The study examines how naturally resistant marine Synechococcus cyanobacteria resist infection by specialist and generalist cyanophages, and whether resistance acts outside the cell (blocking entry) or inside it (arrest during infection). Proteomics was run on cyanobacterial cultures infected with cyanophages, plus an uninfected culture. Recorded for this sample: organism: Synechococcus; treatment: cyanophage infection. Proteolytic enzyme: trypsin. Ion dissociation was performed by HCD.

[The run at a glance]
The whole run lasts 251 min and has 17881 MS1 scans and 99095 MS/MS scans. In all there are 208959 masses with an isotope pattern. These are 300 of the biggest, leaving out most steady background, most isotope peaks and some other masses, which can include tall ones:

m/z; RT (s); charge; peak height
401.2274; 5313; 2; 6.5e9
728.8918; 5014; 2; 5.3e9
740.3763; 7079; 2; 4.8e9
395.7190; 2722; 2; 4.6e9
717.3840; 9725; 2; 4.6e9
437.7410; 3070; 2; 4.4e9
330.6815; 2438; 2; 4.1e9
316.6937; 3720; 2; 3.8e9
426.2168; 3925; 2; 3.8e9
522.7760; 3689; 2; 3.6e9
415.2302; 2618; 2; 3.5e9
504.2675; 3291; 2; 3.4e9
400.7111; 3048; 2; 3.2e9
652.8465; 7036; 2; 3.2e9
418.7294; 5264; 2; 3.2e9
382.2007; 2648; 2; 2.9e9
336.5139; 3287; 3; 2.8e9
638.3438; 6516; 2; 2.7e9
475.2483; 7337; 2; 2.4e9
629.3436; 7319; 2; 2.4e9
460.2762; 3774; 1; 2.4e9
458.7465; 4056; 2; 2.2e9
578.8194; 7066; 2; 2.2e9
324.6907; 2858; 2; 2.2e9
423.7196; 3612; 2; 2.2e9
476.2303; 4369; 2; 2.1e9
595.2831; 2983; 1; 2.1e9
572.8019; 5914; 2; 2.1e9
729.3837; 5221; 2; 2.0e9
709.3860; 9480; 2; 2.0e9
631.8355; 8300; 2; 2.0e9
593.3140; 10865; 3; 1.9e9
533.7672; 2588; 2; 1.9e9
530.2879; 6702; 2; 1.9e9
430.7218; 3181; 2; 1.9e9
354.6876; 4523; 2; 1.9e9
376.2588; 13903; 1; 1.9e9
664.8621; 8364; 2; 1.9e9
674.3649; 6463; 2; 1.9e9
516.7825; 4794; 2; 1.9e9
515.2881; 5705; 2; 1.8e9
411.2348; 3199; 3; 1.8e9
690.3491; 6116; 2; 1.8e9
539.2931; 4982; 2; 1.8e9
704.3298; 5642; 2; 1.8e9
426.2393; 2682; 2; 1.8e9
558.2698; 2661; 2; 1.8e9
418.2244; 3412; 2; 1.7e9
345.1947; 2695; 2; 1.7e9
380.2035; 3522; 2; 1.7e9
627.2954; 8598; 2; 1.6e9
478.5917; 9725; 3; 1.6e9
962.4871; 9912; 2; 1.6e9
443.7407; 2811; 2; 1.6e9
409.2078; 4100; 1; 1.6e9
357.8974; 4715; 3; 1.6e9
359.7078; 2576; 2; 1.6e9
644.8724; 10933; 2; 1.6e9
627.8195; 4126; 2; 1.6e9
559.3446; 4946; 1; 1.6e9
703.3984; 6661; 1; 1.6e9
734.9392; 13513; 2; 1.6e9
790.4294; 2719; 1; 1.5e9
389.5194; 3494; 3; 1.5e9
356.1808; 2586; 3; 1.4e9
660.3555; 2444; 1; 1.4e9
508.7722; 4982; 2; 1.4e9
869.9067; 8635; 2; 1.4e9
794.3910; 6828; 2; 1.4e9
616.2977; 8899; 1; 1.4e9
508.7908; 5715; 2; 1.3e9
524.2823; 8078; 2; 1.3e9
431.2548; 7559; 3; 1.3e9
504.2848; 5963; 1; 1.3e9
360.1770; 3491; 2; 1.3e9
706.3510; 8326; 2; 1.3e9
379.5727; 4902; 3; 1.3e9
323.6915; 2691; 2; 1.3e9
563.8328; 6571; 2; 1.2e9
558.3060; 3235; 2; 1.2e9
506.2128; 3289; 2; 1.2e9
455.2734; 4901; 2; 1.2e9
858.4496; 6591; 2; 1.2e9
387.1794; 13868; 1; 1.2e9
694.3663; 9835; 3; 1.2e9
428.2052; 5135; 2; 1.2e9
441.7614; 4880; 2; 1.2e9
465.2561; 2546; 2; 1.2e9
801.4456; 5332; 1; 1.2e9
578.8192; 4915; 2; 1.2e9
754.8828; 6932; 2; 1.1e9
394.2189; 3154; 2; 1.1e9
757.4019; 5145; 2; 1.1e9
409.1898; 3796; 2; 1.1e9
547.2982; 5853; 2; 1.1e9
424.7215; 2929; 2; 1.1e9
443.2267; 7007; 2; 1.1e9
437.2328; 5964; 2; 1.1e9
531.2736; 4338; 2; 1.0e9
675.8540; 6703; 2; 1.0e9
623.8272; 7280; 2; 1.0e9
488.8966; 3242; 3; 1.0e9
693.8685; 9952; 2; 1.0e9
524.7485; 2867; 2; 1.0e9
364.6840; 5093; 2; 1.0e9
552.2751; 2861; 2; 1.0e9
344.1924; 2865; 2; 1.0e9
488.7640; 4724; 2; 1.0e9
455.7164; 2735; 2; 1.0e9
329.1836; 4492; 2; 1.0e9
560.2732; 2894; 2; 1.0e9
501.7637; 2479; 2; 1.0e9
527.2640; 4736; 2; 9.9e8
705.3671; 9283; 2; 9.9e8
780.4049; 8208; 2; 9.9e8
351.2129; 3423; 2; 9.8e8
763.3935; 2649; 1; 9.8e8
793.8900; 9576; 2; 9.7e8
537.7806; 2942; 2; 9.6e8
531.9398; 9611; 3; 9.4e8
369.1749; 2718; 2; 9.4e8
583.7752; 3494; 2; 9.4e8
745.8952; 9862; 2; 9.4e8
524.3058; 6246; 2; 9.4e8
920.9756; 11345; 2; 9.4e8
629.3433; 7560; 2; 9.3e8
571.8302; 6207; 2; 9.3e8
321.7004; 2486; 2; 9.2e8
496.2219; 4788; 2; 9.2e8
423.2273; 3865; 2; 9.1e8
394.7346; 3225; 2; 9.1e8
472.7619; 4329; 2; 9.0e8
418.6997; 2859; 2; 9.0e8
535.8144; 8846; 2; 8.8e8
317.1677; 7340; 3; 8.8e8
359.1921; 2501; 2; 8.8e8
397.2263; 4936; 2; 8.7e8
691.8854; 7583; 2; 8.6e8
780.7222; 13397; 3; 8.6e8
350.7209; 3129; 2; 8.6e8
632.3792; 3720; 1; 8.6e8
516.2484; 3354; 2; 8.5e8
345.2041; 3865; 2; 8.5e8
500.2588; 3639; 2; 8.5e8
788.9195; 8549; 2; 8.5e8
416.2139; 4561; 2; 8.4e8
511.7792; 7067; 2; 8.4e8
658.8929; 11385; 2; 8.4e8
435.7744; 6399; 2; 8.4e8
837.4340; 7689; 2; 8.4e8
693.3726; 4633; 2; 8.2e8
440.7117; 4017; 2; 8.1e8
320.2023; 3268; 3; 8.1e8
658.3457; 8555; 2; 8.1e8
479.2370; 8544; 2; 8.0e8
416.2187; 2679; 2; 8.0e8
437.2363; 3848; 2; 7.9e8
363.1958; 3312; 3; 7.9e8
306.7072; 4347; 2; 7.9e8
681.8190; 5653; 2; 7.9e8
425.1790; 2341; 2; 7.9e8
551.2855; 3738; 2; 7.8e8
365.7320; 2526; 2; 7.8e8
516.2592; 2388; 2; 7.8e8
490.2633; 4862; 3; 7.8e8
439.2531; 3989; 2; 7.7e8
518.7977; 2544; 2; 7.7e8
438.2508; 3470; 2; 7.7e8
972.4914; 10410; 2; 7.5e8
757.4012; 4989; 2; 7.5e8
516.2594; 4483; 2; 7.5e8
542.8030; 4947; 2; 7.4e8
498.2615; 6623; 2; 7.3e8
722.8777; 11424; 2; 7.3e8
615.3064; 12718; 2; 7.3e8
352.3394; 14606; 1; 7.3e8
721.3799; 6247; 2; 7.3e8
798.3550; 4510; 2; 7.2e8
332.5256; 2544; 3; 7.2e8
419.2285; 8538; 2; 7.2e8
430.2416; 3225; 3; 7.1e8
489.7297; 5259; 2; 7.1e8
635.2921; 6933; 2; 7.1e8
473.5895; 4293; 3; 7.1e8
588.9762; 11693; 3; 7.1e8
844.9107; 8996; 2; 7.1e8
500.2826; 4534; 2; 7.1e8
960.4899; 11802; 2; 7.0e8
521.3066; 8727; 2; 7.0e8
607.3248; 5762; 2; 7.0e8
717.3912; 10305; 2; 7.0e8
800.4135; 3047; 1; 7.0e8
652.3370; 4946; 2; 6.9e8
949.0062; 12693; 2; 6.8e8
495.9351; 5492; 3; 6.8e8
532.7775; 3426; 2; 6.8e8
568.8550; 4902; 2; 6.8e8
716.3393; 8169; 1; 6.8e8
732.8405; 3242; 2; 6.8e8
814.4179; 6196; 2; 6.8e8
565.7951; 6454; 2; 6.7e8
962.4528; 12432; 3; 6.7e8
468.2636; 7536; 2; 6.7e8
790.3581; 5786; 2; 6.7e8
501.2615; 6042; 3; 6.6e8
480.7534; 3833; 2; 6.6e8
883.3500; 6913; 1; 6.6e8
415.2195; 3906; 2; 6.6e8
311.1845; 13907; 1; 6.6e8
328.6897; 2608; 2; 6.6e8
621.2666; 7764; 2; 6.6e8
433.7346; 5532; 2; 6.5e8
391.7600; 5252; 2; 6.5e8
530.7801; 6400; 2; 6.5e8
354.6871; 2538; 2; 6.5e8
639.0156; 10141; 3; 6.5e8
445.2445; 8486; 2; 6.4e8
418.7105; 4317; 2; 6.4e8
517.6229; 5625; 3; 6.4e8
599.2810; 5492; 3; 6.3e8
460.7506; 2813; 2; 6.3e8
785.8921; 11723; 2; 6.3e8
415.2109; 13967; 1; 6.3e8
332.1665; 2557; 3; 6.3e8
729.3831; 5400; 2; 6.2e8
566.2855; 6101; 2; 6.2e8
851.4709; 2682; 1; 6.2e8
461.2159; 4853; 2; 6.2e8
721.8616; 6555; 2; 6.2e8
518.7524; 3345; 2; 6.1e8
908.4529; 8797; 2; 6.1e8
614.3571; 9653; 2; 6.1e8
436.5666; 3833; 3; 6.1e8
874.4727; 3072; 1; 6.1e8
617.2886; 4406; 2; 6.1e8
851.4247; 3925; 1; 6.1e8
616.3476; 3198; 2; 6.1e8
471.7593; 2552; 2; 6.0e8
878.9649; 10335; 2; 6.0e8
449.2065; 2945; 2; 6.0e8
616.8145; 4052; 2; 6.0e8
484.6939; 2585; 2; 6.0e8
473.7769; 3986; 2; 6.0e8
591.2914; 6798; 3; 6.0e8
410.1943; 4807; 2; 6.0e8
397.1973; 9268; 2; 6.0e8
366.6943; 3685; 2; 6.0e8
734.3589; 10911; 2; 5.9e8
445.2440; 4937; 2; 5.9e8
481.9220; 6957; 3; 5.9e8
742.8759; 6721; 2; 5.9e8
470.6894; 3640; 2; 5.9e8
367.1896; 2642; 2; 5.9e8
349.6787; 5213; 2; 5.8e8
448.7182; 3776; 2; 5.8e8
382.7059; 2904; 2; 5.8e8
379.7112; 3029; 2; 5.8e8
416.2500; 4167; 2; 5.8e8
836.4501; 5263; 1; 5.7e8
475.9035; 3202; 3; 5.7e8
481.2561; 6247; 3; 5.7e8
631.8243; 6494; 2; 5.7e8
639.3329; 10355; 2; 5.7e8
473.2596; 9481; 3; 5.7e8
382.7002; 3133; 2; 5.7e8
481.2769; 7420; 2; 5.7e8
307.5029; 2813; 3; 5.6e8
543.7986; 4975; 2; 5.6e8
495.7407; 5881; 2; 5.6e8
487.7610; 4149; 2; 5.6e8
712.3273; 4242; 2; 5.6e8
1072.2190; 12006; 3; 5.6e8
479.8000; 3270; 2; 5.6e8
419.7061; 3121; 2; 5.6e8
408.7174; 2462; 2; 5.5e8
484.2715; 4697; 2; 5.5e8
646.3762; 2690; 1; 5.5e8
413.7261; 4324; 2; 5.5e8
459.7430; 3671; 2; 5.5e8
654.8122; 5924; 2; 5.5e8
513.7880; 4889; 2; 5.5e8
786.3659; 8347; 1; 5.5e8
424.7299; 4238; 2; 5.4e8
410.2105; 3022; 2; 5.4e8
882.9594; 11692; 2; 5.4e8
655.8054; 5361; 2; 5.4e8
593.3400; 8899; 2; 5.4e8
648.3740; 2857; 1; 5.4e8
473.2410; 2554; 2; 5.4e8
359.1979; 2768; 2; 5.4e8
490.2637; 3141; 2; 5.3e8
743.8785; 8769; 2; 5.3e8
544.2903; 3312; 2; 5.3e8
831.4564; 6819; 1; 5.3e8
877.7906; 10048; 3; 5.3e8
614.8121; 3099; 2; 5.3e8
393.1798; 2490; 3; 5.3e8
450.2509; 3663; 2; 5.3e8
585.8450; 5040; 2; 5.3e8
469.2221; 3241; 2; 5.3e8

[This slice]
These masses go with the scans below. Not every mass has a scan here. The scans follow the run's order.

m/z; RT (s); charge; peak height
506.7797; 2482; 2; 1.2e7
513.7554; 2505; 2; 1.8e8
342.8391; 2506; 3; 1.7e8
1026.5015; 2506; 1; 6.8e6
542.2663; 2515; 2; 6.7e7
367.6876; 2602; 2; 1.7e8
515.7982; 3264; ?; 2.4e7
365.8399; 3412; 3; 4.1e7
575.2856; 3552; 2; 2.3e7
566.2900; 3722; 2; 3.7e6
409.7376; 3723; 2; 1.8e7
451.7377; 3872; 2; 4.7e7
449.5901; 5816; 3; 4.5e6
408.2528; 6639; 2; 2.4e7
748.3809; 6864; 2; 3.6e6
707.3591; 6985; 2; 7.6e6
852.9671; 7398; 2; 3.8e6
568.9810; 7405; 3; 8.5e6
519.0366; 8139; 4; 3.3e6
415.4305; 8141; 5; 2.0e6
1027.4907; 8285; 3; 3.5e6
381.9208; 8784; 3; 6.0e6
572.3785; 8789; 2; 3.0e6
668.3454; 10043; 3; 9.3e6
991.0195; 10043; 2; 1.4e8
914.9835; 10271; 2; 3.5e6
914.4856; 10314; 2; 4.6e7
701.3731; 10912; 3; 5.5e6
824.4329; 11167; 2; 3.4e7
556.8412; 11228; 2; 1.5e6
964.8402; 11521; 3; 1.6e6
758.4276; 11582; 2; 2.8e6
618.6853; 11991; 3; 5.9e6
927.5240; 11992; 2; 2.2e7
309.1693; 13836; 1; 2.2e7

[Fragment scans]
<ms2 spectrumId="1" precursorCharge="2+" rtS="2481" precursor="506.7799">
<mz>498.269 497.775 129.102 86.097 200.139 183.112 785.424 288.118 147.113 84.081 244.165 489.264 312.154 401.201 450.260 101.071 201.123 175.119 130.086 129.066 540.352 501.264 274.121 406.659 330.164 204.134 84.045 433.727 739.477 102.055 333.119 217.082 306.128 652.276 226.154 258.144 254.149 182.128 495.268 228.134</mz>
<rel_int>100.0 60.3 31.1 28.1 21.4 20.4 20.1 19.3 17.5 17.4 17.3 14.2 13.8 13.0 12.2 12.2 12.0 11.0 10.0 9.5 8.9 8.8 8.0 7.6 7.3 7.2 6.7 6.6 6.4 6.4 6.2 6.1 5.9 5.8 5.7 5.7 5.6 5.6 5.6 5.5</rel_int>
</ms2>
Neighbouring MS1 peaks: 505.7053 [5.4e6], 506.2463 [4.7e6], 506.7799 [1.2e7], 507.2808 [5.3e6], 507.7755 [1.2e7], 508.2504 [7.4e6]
Explained peaks: 147.113 = y1+, 501.264 = y4+, 785.424 = y6+, 228.134 = b2+, 433.727 = b7++, 129.102 = y1-H2O+, 130.086 = y1-NH3+, 258.144 = y2-H2O+, 495.268 = b4-NH3+, 101.071 = a1+, 200.139 = a2+, 497.775 = precursor-H2O++, 498.269 = precursor-NH3++, 84.045 = Imm-E-H2O, 84.081 = Imm-K-NH3, 102.055 = Imm-E
Interpretation: QVQRPQEK (very low, 35%)

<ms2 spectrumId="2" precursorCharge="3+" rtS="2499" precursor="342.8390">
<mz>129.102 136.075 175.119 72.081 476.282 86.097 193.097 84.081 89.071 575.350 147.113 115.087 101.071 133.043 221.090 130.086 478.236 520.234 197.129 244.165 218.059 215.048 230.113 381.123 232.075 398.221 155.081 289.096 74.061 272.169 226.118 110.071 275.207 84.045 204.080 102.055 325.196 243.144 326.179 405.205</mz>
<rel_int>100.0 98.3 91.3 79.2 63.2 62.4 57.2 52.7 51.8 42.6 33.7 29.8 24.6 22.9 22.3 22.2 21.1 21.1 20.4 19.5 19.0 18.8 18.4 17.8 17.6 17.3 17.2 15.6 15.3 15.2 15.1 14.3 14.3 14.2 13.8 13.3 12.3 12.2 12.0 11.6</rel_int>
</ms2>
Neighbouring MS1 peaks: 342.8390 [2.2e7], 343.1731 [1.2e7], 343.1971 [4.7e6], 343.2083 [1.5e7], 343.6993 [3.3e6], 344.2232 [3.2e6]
Explained peaks: 147.113 = y1+, 74.061 = y1++, 275.207 = y2+, 476.282 = y4+, 575.350 = y5+, 398.221 = y7++, 478.236 = y8++, 232.075 = b2+, 289.096 = b3+, 129.102 = y1-H2O+, 130.086 = y1-NH3+, 204.080 = a2+, 381.123 = int. C[Carbamidomethyl]GY, 72.081 = Imm-V, 84.081 = Imm-K-NH3, 133.043 = Imm-C(cam), 136.075 = Imm-Y
Interpretation: AC[Carbamidomethyl]GYVSNKK (very high, 99%)

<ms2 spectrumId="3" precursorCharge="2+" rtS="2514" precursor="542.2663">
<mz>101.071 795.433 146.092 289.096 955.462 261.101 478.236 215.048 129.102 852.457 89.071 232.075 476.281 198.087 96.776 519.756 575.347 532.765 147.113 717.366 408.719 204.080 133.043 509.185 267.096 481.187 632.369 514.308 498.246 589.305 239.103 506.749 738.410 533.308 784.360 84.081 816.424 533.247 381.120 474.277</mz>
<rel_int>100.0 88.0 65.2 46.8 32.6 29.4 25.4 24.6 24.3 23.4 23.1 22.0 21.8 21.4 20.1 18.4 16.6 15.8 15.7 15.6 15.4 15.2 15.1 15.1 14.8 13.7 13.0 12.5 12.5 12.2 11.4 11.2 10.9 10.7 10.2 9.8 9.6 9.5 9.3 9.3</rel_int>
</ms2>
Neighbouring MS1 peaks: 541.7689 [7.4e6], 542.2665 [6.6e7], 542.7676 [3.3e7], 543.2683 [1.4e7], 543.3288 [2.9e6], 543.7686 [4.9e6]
Relative to scan 2, the neutral mass is about 57.02 Da heavier. The peaks in common include that scan's y1+, y4+, y5+ and y8++. Moved by the same mass: that scan's b2+ to 289.096.
Explained peaks: 147.113 = y1+, 476.281 = y4+, 575.347 = y5+, 738.410 = y6+, 795.433 = y7+, 955.462 = y8+, 478.236 = y8++, 289.096 = b2+, 509.185 = b4+, 129.102 = y1-H2O+, 101.071 = a1+, 261.101 = a2+, 481.187 = a4+, 381.120 = int. C[Carbamidomethyl]GY, 84.081 = Imm-K-NH3, 133.043 = Imm-C(cam)
Interpretation: [Carbamidomethyl]-AC[Carbamidomethyl]GYVSNKK (moderate, 70%)

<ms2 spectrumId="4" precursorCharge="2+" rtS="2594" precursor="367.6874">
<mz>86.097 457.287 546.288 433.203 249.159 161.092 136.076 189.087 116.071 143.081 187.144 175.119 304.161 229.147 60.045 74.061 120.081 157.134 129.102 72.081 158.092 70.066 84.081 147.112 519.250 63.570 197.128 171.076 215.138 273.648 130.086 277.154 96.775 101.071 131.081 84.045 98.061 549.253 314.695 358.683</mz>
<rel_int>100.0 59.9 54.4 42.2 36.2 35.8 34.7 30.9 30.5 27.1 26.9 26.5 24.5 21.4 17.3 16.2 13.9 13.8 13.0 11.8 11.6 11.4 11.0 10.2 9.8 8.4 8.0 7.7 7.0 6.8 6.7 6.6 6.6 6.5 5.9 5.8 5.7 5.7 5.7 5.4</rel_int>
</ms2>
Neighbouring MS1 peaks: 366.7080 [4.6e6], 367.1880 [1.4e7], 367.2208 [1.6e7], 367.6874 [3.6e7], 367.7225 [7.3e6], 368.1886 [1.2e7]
Explained peaks: none
Interpretation: unassigned

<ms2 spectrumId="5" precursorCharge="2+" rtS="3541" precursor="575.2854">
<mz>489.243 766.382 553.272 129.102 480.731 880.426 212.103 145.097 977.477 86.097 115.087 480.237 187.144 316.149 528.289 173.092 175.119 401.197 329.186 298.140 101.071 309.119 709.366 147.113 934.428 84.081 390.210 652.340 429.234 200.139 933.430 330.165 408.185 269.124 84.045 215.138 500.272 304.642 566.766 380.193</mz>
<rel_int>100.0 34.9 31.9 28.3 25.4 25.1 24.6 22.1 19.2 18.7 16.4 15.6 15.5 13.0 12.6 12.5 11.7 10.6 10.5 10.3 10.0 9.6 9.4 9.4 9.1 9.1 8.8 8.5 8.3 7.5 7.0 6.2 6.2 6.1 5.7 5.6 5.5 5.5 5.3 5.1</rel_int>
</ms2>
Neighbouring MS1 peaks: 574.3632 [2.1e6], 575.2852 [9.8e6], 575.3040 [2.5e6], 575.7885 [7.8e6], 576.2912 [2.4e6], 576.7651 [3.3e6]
Explained peaks: 175.119 = y1+, 390.210 = y3+, 553.272 = y4+, 652.340 = y5+, 709.366 = y6+, 766.382 = y7+, 880.426 = y8+, 977.477 = y9+, 489.243 = y9++, 173.092 = b2+, 480.237 = y9-H2O++, 480.731 = y9-NH3++, 145.097 = a2+, 566.766 = precursor-NH3++, 212.103 = int. PN, 269.124 = int. PNG
Interpretation: TAPNGGVYTNR (very high, 99%)

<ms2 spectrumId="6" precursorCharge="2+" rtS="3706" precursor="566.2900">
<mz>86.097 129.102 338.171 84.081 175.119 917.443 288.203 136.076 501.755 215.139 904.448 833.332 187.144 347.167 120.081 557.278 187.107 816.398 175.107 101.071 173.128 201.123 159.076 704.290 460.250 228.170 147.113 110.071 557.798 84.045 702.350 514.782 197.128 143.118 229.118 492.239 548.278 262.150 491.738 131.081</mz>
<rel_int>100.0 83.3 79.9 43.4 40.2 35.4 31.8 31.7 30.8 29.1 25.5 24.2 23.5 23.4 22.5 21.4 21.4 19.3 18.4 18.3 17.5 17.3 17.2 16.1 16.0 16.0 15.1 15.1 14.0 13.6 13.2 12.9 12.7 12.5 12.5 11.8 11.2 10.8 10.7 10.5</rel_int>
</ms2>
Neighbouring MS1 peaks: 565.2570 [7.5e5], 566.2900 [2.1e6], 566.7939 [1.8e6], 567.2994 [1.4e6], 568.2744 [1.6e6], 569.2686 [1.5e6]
Explained peaks: 175.119 = y1+, 347.167 = y3+, 460.250 = y4+, 702.350 = y6+, 816.398 = y7+, 917.443 = y8+, 215.139 = b2+, 197.128 = b2-H2O+, 187.144 = a2+, 84.045 = Imm-Q-NH3, 86.097 = Imm-L/I, 101.071 = Imm-Q
Interpretation: LTTNNQLGDR (very high, 99%)

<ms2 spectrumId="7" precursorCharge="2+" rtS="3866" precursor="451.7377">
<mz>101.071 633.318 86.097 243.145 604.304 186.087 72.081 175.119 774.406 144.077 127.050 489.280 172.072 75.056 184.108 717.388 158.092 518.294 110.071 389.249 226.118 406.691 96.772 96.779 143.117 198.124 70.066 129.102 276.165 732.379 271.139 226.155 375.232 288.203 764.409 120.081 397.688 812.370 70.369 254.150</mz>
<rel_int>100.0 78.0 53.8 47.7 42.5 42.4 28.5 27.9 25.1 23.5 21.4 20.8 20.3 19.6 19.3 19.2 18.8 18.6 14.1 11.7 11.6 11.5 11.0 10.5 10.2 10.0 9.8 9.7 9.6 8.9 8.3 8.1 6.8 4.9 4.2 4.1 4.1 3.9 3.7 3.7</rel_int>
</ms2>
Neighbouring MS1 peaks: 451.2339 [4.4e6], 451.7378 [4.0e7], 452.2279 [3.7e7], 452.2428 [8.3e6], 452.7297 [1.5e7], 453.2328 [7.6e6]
Explained peaks: 175.119 = y1+, 288.203 = y2+, 389.249 = y3+, 518.294 = y4+, 717.388 = y6+, 774.406 = y7+, 186.087 = b2+, 101.071 = a1+, 158.092 = a2+, 86.097 = Imm-L/I
Interpretation: QGQAQ[Deamidated]TLR (very high, 98%)

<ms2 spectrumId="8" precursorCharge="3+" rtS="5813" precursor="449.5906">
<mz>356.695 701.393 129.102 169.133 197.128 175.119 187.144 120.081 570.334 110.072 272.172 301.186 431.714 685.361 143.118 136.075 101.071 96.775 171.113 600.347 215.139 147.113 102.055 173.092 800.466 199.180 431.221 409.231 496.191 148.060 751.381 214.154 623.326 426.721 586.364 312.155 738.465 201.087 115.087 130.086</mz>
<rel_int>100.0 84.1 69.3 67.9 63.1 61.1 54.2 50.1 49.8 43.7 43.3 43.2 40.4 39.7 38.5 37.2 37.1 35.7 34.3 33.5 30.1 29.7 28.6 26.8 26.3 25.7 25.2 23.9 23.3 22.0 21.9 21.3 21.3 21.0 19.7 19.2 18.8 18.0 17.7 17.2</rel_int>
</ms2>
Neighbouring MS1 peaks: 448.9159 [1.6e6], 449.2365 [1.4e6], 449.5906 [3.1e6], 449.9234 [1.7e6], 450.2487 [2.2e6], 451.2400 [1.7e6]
Explained peaks: 175.119 = y1+, 272.172 = y2+, 409.231 = y3+, 623.326 = y5+, 751.381 = y6+, 431.221 = y7-H2O++, 431.714 = y7-NH3++, 101.071 = a1+, 214.154 = a2+, 110.072 = Imm-H
Interpretation: QILIQQDVHPR (very high, 99%)

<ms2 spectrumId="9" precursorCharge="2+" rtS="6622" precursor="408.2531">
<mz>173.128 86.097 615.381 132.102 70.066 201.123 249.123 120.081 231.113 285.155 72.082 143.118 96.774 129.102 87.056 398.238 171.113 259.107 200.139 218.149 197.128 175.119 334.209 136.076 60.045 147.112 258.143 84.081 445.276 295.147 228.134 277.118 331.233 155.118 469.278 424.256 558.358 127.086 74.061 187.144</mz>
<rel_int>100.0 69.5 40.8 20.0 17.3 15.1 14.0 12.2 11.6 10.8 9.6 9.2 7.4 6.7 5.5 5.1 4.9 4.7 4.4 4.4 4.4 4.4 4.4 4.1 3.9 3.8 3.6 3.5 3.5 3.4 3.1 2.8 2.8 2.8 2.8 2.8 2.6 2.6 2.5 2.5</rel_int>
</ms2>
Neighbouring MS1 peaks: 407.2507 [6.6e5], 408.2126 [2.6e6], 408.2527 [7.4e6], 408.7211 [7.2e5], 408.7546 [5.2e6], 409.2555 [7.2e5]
Explained peaks: 147.112 = y1+, 218.149 = y2+, 331.233 = y3+, 445.276 = y4+, 558.358 = y5+, 615.381 = y6+, 201.123 = b2+, 258.143 = b3+, 129.102 = y1-H2O+, 200.139 = y2-H2O+, 60.045 = a1+, 173.128 = a2+, 143.118 = int. LG-CO, 171.113 = int. LG, 228.134 = int. IN, 285.155 = int. GIN, 398.238 = int. LGIN, 84.081 = Imm-K-NH3, 86.097 = Imm-L/I, 87.056 = Imm-N
Interpretation: SLGINLAK (very high, 99%)

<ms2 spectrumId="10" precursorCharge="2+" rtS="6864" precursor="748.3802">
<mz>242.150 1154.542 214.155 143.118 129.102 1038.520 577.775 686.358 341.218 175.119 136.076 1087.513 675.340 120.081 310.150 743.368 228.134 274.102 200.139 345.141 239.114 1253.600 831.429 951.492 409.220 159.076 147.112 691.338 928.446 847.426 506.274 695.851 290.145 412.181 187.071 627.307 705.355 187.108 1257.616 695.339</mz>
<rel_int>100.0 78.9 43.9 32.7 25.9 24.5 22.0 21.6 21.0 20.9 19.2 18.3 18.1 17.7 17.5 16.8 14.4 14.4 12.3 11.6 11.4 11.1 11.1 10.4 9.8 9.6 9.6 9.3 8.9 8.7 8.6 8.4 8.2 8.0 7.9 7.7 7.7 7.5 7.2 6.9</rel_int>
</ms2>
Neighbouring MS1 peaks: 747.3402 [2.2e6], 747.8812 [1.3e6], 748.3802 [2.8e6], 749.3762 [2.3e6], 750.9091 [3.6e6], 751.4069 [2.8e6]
Explained peaks: 147.112 = y1+, 951.492 = y9+, 1038.520 = y10+, 159.076 = b2+, 274.102 = b3+, 345.141 = b4+, 129.102 = y1-H2O+, 847.426 = y8-NH3+, 695.851 = y14-H2O++, 136.076 = Imm-Y
Interpretation: SADALSSQANIAGYK (high, 85%)

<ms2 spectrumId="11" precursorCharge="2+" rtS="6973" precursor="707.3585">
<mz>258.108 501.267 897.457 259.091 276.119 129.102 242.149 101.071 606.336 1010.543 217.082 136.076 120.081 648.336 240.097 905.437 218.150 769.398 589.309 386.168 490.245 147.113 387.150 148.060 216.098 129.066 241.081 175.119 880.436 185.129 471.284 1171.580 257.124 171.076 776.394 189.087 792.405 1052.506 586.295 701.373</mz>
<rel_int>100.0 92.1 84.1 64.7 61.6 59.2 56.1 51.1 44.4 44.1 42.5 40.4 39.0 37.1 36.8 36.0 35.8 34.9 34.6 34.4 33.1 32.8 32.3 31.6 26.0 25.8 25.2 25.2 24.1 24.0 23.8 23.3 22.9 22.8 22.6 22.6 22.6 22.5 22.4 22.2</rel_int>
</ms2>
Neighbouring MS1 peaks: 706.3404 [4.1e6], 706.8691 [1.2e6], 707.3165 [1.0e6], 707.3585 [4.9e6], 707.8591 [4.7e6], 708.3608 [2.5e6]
Explained peaks: 148.060 = y1+, 276.119 = y2+, 606.336 = b5+, 769.398 = b6+, 897.457 = b8+, 1010.543 = b9+, 258.108 = y2-H2O+, 259.091 = y2-NH3+, 386.168 = y3-H2O+, 387.150 = y3-NH3+, 490.245 = b4-NH3+, 589.309 = b5-NH3+, 880.436 = b8-NH3+, 101.071 = a1+, 129.066 = int. GA, 185.129 = int. AL, 242.149 = int. QL, 257.124 = int. QQ, 136.076 = Imm-Y
Interpretation: QHQLVYGALQQE (very high, 98%)

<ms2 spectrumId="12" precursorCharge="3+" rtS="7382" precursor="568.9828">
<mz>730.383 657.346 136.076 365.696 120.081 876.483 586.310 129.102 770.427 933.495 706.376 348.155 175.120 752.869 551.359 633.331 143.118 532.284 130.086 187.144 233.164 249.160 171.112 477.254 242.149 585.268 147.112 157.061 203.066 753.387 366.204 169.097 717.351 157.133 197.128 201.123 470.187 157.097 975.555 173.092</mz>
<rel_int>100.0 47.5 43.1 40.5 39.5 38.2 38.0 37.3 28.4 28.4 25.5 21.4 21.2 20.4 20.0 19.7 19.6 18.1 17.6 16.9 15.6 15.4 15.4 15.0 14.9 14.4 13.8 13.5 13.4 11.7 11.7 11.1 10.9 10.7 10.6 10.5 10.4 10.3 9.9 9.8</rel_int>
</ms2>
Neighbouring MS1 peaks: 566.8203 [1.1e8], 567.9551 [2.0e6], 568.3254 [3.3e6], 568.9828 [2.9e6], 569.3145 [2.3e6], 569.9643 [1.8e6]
Explained peaks: 175.120 = y1+, 532.284 = y5+, 633.331 = y6+, 730.383 = y7+, 365.696 = y7++, 706.376 = b6+, 876.483 = b8+, 975.555 = b9+, 242.149 = int. ALG, 136.076 = Imm-Y
Interpretation: KETYIALGVPTQSAAR (high, 90%)

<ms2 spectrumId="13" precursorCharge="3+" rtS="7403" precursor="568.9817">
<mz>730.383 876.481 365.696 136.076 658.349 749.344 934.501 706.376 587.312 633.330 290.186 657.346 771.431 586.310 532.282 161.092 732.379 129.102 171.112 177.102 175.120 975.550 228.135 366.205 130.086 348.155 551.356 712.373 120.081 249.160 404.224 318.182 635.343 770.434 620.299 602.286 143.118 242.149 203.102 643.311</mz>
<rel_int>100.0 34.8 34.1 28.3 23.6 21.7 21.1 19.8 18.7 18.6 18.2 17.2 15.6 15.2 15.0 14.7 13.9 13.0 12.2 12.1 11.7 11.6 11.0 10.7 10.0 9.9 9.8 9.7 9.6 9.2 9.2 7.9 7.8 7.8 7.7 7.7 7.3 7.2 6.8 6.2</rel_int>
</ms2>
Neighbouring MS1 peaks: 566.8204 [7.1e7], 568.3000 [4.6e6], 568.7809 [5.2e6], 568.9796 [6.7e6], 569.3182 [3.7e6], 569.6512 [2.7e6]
The same precursor as scan 12 and at about the same time. The peaks in common include that scan's b6+, b8+, b9+, y1+, y5+, y6+, y7+ and y7++.
Explained peaks: 175.120 = y1+, 404.224 = y4+, 532.282 = y5+, 633.330 = y6+, 730.383 = y7+, 365.696 = y7++, 635.343 = b5+, 706.376 = b6+, 876.481 = b8+, 975.550 = b9+, 712.373 = y7-H2O+, 143.118 = int. LG-CO, 171.112 = int. LG, 242.149 = int. ALG, 136.076 = Imm-Y
Interpretation: KETYIALGVPTQSAAR (very high, 99%)

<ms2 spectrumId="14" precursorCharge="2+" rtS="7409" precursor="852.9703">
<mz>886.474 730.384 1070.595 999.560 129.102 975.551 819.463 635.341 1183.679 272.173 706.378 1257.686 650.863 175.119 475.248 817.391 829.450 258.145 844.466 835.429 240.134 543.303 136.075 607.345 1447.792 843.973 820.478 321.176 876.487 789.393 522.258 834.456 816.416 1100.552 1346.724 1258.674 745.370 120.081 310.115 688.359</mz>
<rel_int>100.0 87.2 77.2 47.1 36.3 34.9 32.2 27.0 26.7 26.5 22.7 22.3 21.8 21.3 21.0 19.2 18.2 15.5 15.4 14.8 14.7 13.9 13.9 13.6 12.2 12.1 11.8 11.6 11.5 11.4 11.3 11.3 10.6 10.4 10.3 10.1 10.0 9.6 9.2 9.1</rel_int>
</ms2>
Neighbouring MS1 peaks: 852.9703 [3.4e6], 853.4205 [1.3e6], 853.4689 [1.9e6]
Same neutral mass as scan 12, in a different charge state and at about the same time. Shared peaks include that scan's b6+, b8+, b9+, y1+ and y7+.
Explained peaks: 175.119 = y1+, 730.384 = y7+, 829.450 = y8+, 886.474 = y9+, 999.560 = y10+, 1070.595 = y11+, 1183.679 = y12+, 1447.792 = y14+, 258.145 = b2+, 522.258 = b4+, 635.341 = b5+, 706.378 = b6+, 819.463 = b7+, 876.487 = b8+, 975.551 = b9+, 240.134 = b2-H2O+, 607.345 = a5+, 136.075 = Imm-Y
Interpretation: KETYIALGVPTQSAAR (very high, 99%)

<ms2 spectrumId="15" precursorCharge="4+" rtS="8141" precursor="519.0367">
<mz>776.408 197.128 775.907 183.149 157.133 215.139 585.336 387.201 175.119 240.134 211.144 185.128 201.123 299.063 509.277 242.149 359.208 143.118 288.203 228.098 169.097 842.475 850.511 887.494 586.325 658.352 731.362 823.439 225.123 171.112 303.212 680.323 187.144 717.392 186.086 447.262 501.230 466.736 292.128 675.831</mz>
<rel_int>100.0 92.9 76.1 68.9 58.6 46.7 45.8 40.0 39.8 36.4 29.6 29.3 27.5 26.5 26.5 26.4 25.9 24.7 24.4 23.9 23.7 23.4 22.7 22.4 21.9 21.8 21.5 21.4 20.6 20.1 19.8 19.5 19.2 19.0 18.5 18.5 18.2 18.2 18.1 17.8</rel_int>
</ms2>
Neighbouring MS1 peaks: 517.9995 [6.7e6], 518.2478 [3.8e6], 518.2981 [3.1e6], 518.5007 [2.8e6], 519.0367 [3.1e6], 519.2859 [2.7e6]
Explained peaks: 175.119 = y1+, 303.212 = y2+, 717.392 = y6+, 887.494 = y8+, 775.907 = y13++, 185.128 = b2+, 823.439 = y14-H2O++, 157.133 = a2+, 242.149 = int. GLA, 776.408 = y13++ M+1
Interpretation: ALQPLPDKWHGLADVEKR (high, 90%)

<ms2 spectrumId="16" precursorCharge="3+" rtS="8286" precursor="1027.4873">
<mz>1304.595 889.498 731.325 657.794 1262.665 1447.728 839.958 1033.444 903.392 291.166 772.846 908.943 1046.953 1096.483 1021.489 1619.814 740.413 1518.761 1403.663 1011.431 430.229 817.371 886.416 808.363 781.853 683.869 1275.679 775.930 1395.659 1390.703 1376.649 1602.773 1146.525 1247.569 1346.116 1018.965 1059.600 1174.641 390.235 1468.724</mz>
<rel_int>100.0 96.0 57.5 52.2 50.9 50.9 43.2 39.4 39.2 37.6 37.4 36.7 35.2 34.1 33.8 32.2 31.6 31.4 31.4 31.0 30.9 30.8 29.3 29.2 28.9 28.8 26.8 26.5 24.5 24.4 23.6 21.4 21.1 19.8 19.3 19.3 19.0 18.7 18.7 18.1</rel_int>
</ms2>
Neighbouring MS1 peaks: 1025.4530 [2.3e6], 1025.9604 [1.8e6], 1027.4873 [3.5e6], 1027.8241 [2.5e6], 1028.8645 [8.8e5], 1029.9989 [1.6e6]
Explained peaks: 291.166 = y3+, 390.235 = y4+, 889.498 = y9+, 1059.600 = y11+, 1275.679 = y13+, 1390.703 = y14+, 1447.728 = y15+, 1518.761 = y16+, 1619.814 = y17+, 886.416 = b7+, 657.794 = b11++, 731.325 = b12++, 781.853 = b13++, 817.371 = b14++, 903.392 = b16++, 1011.431 = b18++, 1046.953 = b19++, 1096.483 = b20++, 1346.116 = b25++, 1395.659 = b26++, 1602.773 = y17-NH3+, 772.846 = b13-H2O++, 808.363 = b14-H2O++, 1021.489 = precursor-H2O+++
Interpretation: RSFEQTHGENQFTAGDTDAVGTEVLVSGK (high, 90%)

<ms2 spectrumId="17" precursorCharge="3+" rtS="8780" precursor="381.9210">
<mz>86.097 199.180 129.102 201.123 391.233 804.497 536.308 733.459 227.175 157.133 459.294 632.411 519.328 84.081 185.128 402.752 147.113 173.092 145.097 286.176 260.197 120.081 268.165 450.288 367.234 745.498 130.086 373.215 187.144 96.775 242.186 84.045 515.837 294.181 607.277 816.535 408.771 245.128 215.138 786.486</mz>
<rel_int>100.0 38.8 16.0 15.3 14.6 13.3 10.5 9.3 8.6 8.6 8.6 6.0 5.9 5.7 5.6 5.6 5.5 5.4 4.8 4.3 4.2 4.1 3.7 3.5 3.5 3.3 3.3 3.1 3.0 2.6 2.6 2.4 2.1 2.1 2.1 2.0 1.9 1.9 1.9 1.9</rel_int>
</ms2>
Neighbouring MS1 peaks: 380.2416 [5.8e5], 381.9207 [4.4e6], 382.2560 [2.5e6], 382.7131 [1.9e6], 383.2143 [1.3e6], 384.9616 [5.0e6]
Explained peaks: 147.113 = y1+, 294.181 = y2+, 391.233 = y3+, 519.328 = y4+, 632.411 = y5+, 745.498 = y6+, 816.535 = y7+, 408.771 = y7++, 459.294 = y8++, 515.837 = y9++, 227.175 = b2+, 129.102 = y1-H2O+, 130.086 = y1-NH3+, 450.288 = y8-H2O++, 199.180 = a2+, 145.097 = int. TA-CO, 157.133 = int. AI-CO, 173.092 = int. TA, 185.128 = int. AI, 187.144 = int. IT-CO, 215.138 = int. IT, 242.186 = int. IK, 245.128 = int. PF, 268.165 = int. ITA-H2O, 286.176 = int. ITA, 84.081 = Imm-K-NH3, 86.097 = Imm-L/I, 120.081 = Imm-F
Interpretation: LITAIIKPFK (very high, 99%)

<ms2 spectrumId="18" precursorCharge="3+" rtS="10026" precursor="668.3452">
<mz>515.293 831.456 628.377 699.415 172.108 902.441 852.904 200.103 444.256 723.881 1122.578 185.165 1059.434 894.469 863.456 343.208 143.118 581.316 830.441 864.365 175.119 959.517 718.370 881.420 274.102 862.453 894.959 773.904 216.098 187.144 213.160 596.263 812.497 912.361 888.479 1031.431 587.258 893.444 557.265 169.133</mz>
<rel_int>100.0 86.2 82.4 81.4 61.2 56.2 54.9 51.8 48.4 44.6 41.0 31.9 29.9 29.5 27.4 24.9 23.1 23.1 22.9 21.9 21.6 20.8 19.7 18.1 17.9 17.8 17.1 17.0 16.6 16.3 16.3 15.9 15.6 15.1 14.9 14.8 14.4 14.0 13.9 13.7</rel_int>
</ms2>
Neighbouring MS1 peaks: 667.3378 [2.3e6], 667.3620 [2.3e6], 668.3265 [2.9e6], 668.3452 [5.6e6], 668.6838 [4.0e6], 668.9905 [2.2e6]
Explained peaks: 175.119 = y1+, 343.208 = y3+, 172.108 = y3++, 444.256 = y4+, 515.293 = y5+, 628.377 = y6+, 699.415 = y7+, 812.497 = y8+, 723.881 = y14++, 830.441 = y16++, 894.469 = y17++, 216.098 = b2+, 557.265 = b5+
Interpretation: TNQNVGLDPETLALATPAR with a sodium ion in place of a proton (+21.982 Da); the site is not settled (high, 90%)

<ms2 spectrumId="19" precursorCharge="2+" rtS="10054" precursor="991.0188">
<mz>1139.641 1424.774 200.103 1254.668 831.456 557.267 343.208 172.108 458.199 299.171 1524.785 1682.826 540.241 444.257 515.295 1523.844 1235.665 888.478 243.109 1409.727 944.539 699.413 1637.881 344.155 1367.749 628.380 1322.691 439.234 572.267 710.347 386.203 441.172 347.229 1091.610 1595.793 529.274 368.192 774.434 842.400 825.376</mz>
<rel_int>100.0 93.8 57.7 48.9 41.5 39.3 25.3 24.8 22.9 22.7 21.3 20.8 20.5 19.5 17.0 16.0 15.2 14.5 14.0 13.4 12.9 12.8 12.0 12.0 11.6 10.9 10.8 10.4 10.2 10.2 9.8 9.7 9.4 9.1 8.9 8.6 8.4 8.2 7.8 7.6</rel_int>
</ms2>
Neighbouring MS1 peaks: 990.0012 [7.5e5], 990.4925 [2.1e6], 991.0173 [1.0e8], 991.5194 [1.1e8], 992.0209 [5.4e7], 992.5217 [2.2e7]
Compared with scan 18, the neutral mass is about 21.99 Da lighter. Shared peaks include that scan's b5+, y3+, y4+, y5+, y6+ and y7+.
Explained peaks: 343.208 = y3+, 444.257 = y4+, 515.295 = y5+, 628.380 = y6+, 699.413 = y7+, 1139.641 = y11+, 1254.668 = y12+, 1367.749 = y13+, 1424.774 = y14+, 1523.844 = y15+, 1637.881 = y16+, 344.155 = b3+, 458.199 = b4+, 557.267 = b5+, 842.400 = b8+, 441.172 = b4-NH3+, 540.241 = b5-NH3+, 710.347 = b7-NH3+, 825.376 = b8-NH3+, 529.274 = a5+, 243.109 = int. NQ
Interpretation: TNQNVGLDPETLALATPAR (very high, 99%)

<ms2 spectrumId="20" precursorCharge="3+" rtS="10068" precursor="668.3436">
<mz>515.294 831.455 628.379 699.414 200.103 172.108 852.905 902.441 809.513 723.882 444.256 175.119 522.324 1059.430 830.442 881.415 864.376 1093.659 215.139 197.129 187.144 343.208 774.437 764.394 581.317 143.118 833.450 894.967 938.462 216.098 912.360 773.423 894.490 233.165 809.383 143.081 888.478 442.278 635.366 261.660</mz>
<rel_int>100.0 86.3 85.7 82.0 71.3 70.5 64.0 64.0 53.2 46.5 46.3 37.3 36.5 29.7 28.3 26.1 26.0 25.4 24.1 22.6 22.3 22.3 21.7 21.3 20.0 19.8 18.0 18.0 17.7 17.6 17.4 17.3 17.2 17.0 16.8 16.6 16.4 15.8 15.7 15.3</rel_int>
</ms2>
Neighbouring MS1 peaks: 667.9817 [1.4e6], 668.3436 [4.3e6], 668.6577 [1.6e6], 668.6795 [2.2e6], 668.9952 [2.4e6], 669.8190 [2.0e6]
Same precursor as scan 18. The peaks in common include that scan's y3+, y3++, y4+, y5+, y6+, y7+, y14++ and y16++.
Explained peaks: 175.119 = y1+, 343.208 = y3+, 172.108 = y3++, 444.256 = y4+, 515.294 = y5+, 628.379 = y6+, 699.414 = y7+, 723.882 = y14++, 773.423 = y15++, 830.442 = y16++, 216.098 = b2+, 864.376 = b8+, 187.144 = int. TL-CO, 197.129 = int. TL-H2O, 215.139 = int. TL
Interpretation: TNQNVGLDPETLALATPAR with a sodium ion in place of a proton (+21.982 Da); the site is not settled (high, 90%)

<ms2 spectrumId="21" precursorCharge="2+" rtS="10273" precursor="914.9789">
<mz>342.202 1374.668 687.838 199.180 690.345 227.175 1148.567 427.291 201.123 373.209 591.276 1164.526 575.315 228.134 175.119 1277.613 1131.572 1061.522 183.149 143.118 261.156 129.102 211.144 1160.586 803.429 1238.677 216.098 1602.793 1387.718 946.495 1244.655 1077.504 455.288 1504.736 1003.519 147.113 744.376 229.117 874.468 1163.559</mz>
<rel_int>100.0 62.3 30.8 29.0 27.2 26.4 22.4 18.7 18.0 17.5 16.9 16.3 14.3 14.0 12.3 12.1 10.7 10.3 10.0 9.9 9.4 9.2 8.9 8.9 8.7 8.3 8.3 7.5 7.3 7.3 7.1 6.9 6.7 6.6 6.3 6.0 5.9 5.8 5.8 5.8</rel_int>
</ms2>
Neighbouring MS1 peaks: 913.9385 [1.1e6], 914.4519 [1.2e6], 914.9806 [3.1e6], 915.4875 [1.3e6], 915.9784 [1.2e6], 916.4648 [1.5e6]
Explained peaks: 147.113 = y1+, 261.156 = y2+, 575.315 = y5+, 690.345 = y6+, 803.429 = y7+, 1077.504 = y9+, 1164.526 = y10+, 1277.613 = y11+, 1374.668 = y12+, 687.838 = y12++, 744.376 = y13++, 1602.793 = y14+, 227.175 = b2+, 342.202 = b3+, 455.288 = b4+, 129.102 = y1-H2O+, 199.180 = a2+, 427.291 = a4+, 183.149 = int. IP-CO, 201.123 = int. IS, 211.144 = int. IP, 228.134 = int. NI, 229.117 = int. ID
Interpretation: LIDIPISNC[Carbamidomethyl]IN[Deamidated]SNINK (very high, 98%)

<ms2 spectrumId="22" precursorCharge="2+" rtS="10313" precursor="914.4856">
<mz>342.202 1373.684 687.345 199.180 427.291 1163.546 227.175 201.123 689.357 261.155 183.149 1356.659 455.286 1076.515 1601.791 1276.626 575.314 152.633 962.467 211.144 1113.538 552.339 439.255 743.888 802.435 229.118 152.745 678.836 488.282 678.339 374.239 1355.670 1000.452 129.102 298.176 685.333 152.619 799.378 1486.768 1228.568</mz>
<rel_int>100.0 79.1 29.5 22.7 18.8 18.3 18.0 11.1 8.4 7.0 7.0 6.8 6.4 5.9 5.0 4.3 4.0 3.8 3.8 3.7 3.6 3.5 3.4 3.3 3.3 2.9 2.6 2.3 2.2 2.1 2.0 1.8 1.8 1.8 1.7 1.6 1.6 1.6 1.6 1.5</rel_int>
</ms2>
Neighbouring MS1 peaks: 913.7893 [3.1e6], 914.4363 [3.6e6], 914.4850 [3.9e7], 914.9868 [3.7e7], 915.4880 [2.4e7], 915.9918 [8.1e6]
Compared with scan 21, the neutral mass is about 0.99 Da lighter. Shared peaks include scan 21's b2+, b3+, b4+, y2+ and y5+. Shifted by that mass: that scan's y6+ to 689.357, y7+ to 802.435, y9+ to 1076.515, y10+ to 1163.546, y11+ to 1276.626.
Explained peaks: 261.155 = y2+, 374.239 = y3+, 488.282 = y4+, 575.314 = y5+, 689.357 = y6+, 802.435 = y7+, 962.467 = y8+, 1076.515 = y9+, 1163.546 = y10+, 1276.626 = y11+, 1373.684 = y12+, 687.345 = y12++, 1486.768 = y13+, 743.888 = y13++, 1601.791 = y14+, 227.175 = b2+, 342.202 = b3+, 455.286 = b4+, 552.339 = b5+, 129.102 = y1-H2O+, 1355.670 = y12-H2O+, 1356.659 = y12-NH3+, 678.339 = y12-H2O++, 678.836 = y12-NH3++, 199.180 = a2+, 427.291 = a4+, 183.149 = int. IP-CO, 201.123 = int. IS, 211.144 = int. IP, 229.118 = int. ID, 298.176 = int. PIS, 439.255 = int. IDIP, 685.333 = int. PISNC[Carbamidomethyl]I
Interpretation: LIDIPISNC[Carbamidomethyl]INSNINK (very high, 99%)

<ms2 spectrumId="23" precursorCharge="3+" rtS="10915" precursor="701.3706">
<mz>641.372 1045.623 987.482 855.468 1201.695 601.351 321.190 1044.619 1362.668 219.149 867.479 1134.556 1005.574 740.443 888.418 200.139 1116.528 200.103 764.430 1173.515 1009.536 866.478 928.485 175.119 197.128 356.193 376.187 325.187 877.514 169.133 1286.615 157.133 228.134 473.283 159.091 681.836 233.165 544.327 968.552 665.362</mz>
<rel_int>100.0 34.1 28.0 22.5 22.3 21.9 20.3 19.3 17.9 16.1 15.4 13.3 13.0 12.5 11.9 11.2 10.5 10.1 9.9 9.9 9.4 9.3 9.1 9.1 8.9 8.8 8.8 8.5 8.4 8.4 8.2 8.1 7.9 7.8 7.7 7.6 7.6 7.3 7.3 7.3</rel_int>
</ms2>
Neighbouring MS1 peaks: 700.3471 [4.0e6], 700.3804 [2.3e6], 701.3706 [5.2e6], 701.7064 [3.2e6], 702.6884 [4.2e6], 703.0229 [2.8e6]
Explained peaks: 175.119 = y1+, 473.283 = y4+, 641.372 = y6+, 321.190 = y6++, 740.443 = y7+, 855.468 = y8+, 968.552 = y9+, 928.485 = y17++, 888.418 = b8+, 987.482 = b9+, 1134.556 = b10+, 1362.668 = b12+, 681.836 = b12++, 219.149 = a2+, 169.133 = int. VP-CO, 197.128 = int. VP, 376.187 = int. EVF
Interpretation: FVDGRPSEVFLDVPALGQR (very high, 99%)

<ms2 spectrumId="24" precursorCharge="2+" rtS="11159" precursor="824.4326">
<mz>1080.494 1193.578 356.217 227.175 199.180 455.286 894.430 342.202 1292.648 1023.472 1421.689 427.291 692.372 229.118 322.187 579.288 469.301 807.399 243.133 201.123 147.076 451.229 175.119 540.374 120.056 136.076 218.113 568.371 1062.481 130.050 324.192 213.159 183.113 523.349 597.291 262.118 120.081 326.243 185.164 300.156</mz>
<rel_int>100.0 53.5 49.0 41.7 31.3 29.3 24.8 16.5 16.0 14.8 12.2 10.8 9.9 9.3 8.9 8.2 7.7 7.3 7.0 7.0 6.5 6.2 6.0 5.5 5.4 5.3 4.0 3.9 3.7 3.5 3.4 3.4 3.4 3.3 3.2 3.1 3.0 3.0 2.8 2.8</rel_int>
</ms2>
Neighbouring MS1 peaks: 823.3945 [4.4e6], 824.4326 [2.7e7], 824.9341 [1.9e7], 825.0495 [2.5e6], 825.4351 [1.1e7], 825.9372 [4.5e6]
Explained peaks: 175.119 = y1+, 322.187 = y2+, 451.229 = y3+, 579.288 = y4+, 692.372 = y5+, 807.399 = y6+, 894.430 = y7+, 1023.472 = y8+, 1080.494 = y9+, 1193.578 = y10+, 597.291 = y10++, 1292.648 = y11+, 1421.689 = y12+, 227.175 = b2+, 356.217 = b3+, 455.286 = b4+, 568.371 = b5+, 1062.481 = y9-H2O+, 199.180 = a2+, 427.291 = a4+, 540.374 = a5+, 185.164 = int. VL-CO, 201.123 = int. EV-CO, 213.159 = int. VL, 229.118 = int. EV, 243.133 = int. LE, 300.156 = int. LGE, 324.192 = int. LEV-H2O, 342.202 = int. LEV, 120.081 = Imm-F
Interpretation: LLEVLGESDIQEFR (very high, 99%)

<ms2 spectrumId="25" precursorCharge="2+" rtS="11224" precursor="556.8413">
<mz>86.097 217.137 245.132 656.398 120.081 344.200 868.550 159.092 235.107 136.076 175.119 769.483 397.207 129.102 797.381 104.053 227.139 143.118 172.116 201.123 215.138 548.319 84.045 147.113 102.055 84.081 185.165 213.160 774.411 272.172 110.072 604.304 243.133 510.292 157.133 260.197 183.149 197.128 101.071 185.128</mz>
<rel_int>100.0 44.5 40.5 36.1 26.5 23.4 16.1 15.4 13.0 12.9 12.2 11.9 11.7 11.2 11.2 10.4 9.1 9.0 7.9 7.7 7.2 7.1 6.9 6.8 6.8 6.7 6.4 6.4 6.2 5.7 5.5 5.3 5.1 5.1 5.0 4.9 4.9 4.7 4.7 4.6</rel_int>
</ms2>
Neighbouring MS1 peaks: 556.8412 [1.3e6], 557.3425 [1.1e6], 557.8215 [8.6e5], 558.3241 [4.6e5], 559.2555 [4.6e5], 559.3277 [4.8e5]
Explained peaks: 147.113 = y1+, 260.197 = y2+, 656.398 = y6+, 769.483 = y7+, 868.550 = y8+, 245.132 = b2+, 344.200 = b3+, 129.102 = y1-H2O+, 217.137 = a2+, 157.133 = int. AI-CO, 185.128 = int. AI, 185.165 = int. LV-CO, 213.160 = int. LV, 397.207 = int. PAID, 510.292 = int. PAIDL, 84.081 = Imm-K-NH3, 86.097 = Imm-L/I, 104.053 = Imm-M
Interpretation: MLVIPAIDLK (very high, 99%)

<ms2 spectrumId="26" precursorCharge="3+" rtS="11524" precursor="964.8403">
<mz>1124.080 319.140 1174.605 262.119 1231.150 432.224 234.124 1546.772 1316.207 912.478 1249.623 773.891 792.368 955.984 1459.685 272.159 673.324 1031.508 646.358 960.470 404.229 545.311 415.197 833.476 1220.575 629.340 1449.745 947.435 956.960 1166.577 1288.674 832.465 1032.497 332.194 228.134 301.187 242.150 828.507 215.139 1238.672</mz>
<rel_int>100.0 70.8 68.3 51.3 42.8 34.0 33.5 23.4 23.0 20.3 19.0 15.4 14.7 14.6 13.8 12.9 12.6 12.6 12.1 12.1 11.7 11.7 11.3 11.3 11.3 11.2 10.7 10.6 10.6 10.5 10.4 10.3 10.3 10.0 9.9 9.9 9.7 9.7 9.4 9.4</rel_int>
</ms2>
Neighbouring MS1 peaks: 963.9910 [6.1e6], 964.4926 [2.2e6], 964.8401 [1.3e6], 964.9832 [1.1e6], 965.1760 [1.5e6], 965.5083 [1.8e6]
Explained peaks: 332.194 = y3+, 828.507 = y8+, 1124.080 = y20++, 1174.605 = y21++, 1231.150 = y22++, 1316.207 = y24++, 262.119 = b2+, 319.140 = b3+, 432.224 = b4+, 545.311 = b5+, 646.358 = b6+, 415.197 = b4-NH3+, 629.340 = b6-NH3+, 234.124 = a2+, 404.229 = a4+, 215.139 = int. LT, 228.134 = int. GVA, 242.150 = int. LQ
Interpretation: NFGLLTPIEQH[Carbamidomethyl]HAETYGVALQALQGK (very low, 15%); alternatively NFGLLTPIEQHH[Carbamidomethyl]AETYGVALQALQGK (very low, 15%)
Localization is not certain.

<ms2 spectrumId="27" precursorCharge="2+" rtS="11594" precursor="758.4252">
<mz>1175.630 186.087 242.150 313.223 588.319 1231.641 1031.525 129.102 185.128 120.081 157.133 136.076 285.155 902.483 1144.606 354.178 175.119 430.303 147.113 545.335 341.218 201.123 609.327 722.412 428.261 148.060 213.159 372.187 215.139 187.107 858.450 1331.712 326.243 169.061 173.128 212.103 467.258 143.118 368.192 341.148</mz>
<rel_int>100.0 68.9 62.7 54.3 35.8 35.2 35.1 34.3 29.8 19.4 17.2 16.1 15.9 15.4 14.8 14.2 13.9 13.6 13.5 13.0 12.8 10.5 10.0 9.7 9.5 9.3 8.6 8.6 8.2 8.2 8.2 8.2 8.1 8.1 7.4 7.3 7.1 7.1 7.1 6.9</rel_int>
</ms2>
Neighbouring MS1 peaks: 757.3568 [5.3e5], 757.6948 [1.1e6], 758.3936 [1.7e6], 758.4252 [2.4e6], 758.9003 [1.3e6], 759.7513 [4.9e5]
Explained peaks: 147.113 = y1+, 609.327 = y5+, 722.412 = y6+, 1175.630 = y10+, 588.319 = y10++, 1331.712 = y12+, 185.128 = b2+, 242.150 = b3+, 341.218 = b4+, 129.102 = y1-H2O+, 157.133 = a2+, 313.223 = a4+, 187.107 = int. SV, 212.103 = int. PN, 341.148 = int. PNE, 368.192 = int. GVPN, 120.081 = Imm-F
Interpretation: LAGVPNELIEFSVK (high, 90%)

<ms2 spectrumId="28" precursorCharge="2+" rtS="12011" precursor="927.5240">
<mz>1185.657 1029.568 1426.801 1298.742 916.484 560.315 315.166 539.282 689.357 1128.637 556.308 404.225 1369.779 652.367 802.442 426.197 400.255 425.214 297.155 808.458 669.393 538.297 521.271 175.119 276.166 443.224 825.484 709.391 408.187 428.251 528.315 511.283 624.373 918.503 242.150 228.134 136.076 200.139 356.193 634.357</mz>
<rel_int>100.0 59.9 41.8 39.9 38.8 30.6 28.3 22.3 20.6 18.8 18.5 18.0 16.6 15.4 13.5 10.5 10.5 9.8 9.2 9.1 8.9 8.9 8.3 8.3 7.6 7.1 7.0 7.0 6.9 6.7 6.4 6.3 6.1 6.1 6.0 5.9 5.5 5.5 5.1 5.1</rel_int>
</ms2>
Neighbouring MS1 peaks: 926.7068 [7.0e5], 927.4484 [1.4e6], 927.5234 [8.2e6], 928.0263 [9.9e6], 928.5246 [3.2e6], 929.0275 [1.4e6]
Explained peaks: 175.119 = y1+, 276.166 = y2+, 404.225 = y3+, 560.315 = y5+, 689.357 = y6+, 802.442 = y7+, 916.484 = y8+, 1029.568 = y9+, 1128.637 = y10+, 1185.657 = y11+, 1298.742 = y12+, 1369.779 = y13+, 1426.801 = y14+, 315.166 = b3+, 428.251 = b4+, 556.308 = b6+, 669.393 = b7+, 825.484 = b9+, 297.155 = b3-H2O+, 538.297 = b6-H2O+, 539.282 = b6-NH3+, 652.367 = b7-NH3+, 709.391 = b8-NH3+, 808.458 = b9-NH3+, 400.255 = a4+, 528.315 = a6+, 200.139 = int. NL-CO, 228.134 = int. NL, 242.150 = int. LGA, 356.193 = int. NLGA
Interpretation: LSNLGALGVLNLEGVQTR (very high, 99%)

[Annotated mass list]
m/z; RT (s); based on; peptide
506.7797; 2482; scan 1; QVQRPQEK (only a guess)
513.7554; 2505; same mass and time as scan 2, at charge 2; AC[Carbamidomethyl]GYVSNKK
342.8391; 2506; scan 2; AC[Carbamidomethyl]GYVSNKK
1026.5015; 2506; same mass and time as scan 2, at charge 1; AC[Carbamidomethyl]GYVSNKK
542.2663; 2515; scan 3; [Carbamidomethyl]-AC[Carbamidomethyl]GYVSNKK (uncertain)
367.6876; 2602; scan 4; unlabelled
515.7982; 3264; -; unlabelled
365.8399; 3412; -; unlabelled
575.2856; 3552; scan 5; TAPNGGVYTNR
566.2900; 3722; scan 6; LTTNNQLGDR
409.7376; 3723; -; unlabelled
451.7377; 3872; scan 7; QGQAQ[Deamidated]TLR
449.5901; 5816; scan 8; QILIQQDVHPR
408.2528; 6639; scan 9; SLGINLAK
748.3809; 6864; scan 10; SADALSSQANIAGYK
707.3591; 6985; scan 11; QHQLVYGALQQE
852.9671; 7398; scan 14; KETYIALGVPTQSAAR
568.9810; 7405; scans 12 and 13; KETYIALGVPTQSAAR
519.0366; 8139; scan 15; ALQPLPDKWHGLADVEKR
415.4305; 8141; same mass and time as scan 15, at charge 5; ALQPLPDKWHGLADVEKR
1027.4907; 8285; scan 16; RSFEQTHGENQFTAGDTDAVGTEVLVSGK
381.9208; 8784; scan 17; LITAIIKPFK
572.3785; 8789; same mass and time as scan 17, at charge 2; LITAIIKPFK
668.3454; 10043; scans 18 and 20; TNQNVGLDPETLALATPAR with a sodium ion in place of a proton (+21.982 Da); the site is not settled
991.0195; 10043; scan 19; TNQNVGLDPETLALATPAR
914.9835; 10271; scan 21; LIDIPISNC[Carbamidomethyl]IN[Deamidated]SNINK
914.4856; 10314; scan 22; LIDIPISNC[Carbamidomethyl]INSNINK
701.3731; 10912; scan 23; FVDGRPSEVFLDVPALGQR
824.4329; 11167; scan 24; LLEVLGESDIQEFR
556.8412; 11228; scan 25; MLVIPAIDLK
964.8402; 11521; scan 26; NFGLLTPIEQH[Carbamidomethyl]HAETYGVALQALQGK (only a guess)
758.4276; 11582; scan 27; LAGVPNELIEFSVK
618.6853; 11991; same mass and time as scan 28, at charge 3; LSNLGALGVLNLEGVQTR
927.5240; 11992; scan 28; LSNLGALGVLNLEGVQTR
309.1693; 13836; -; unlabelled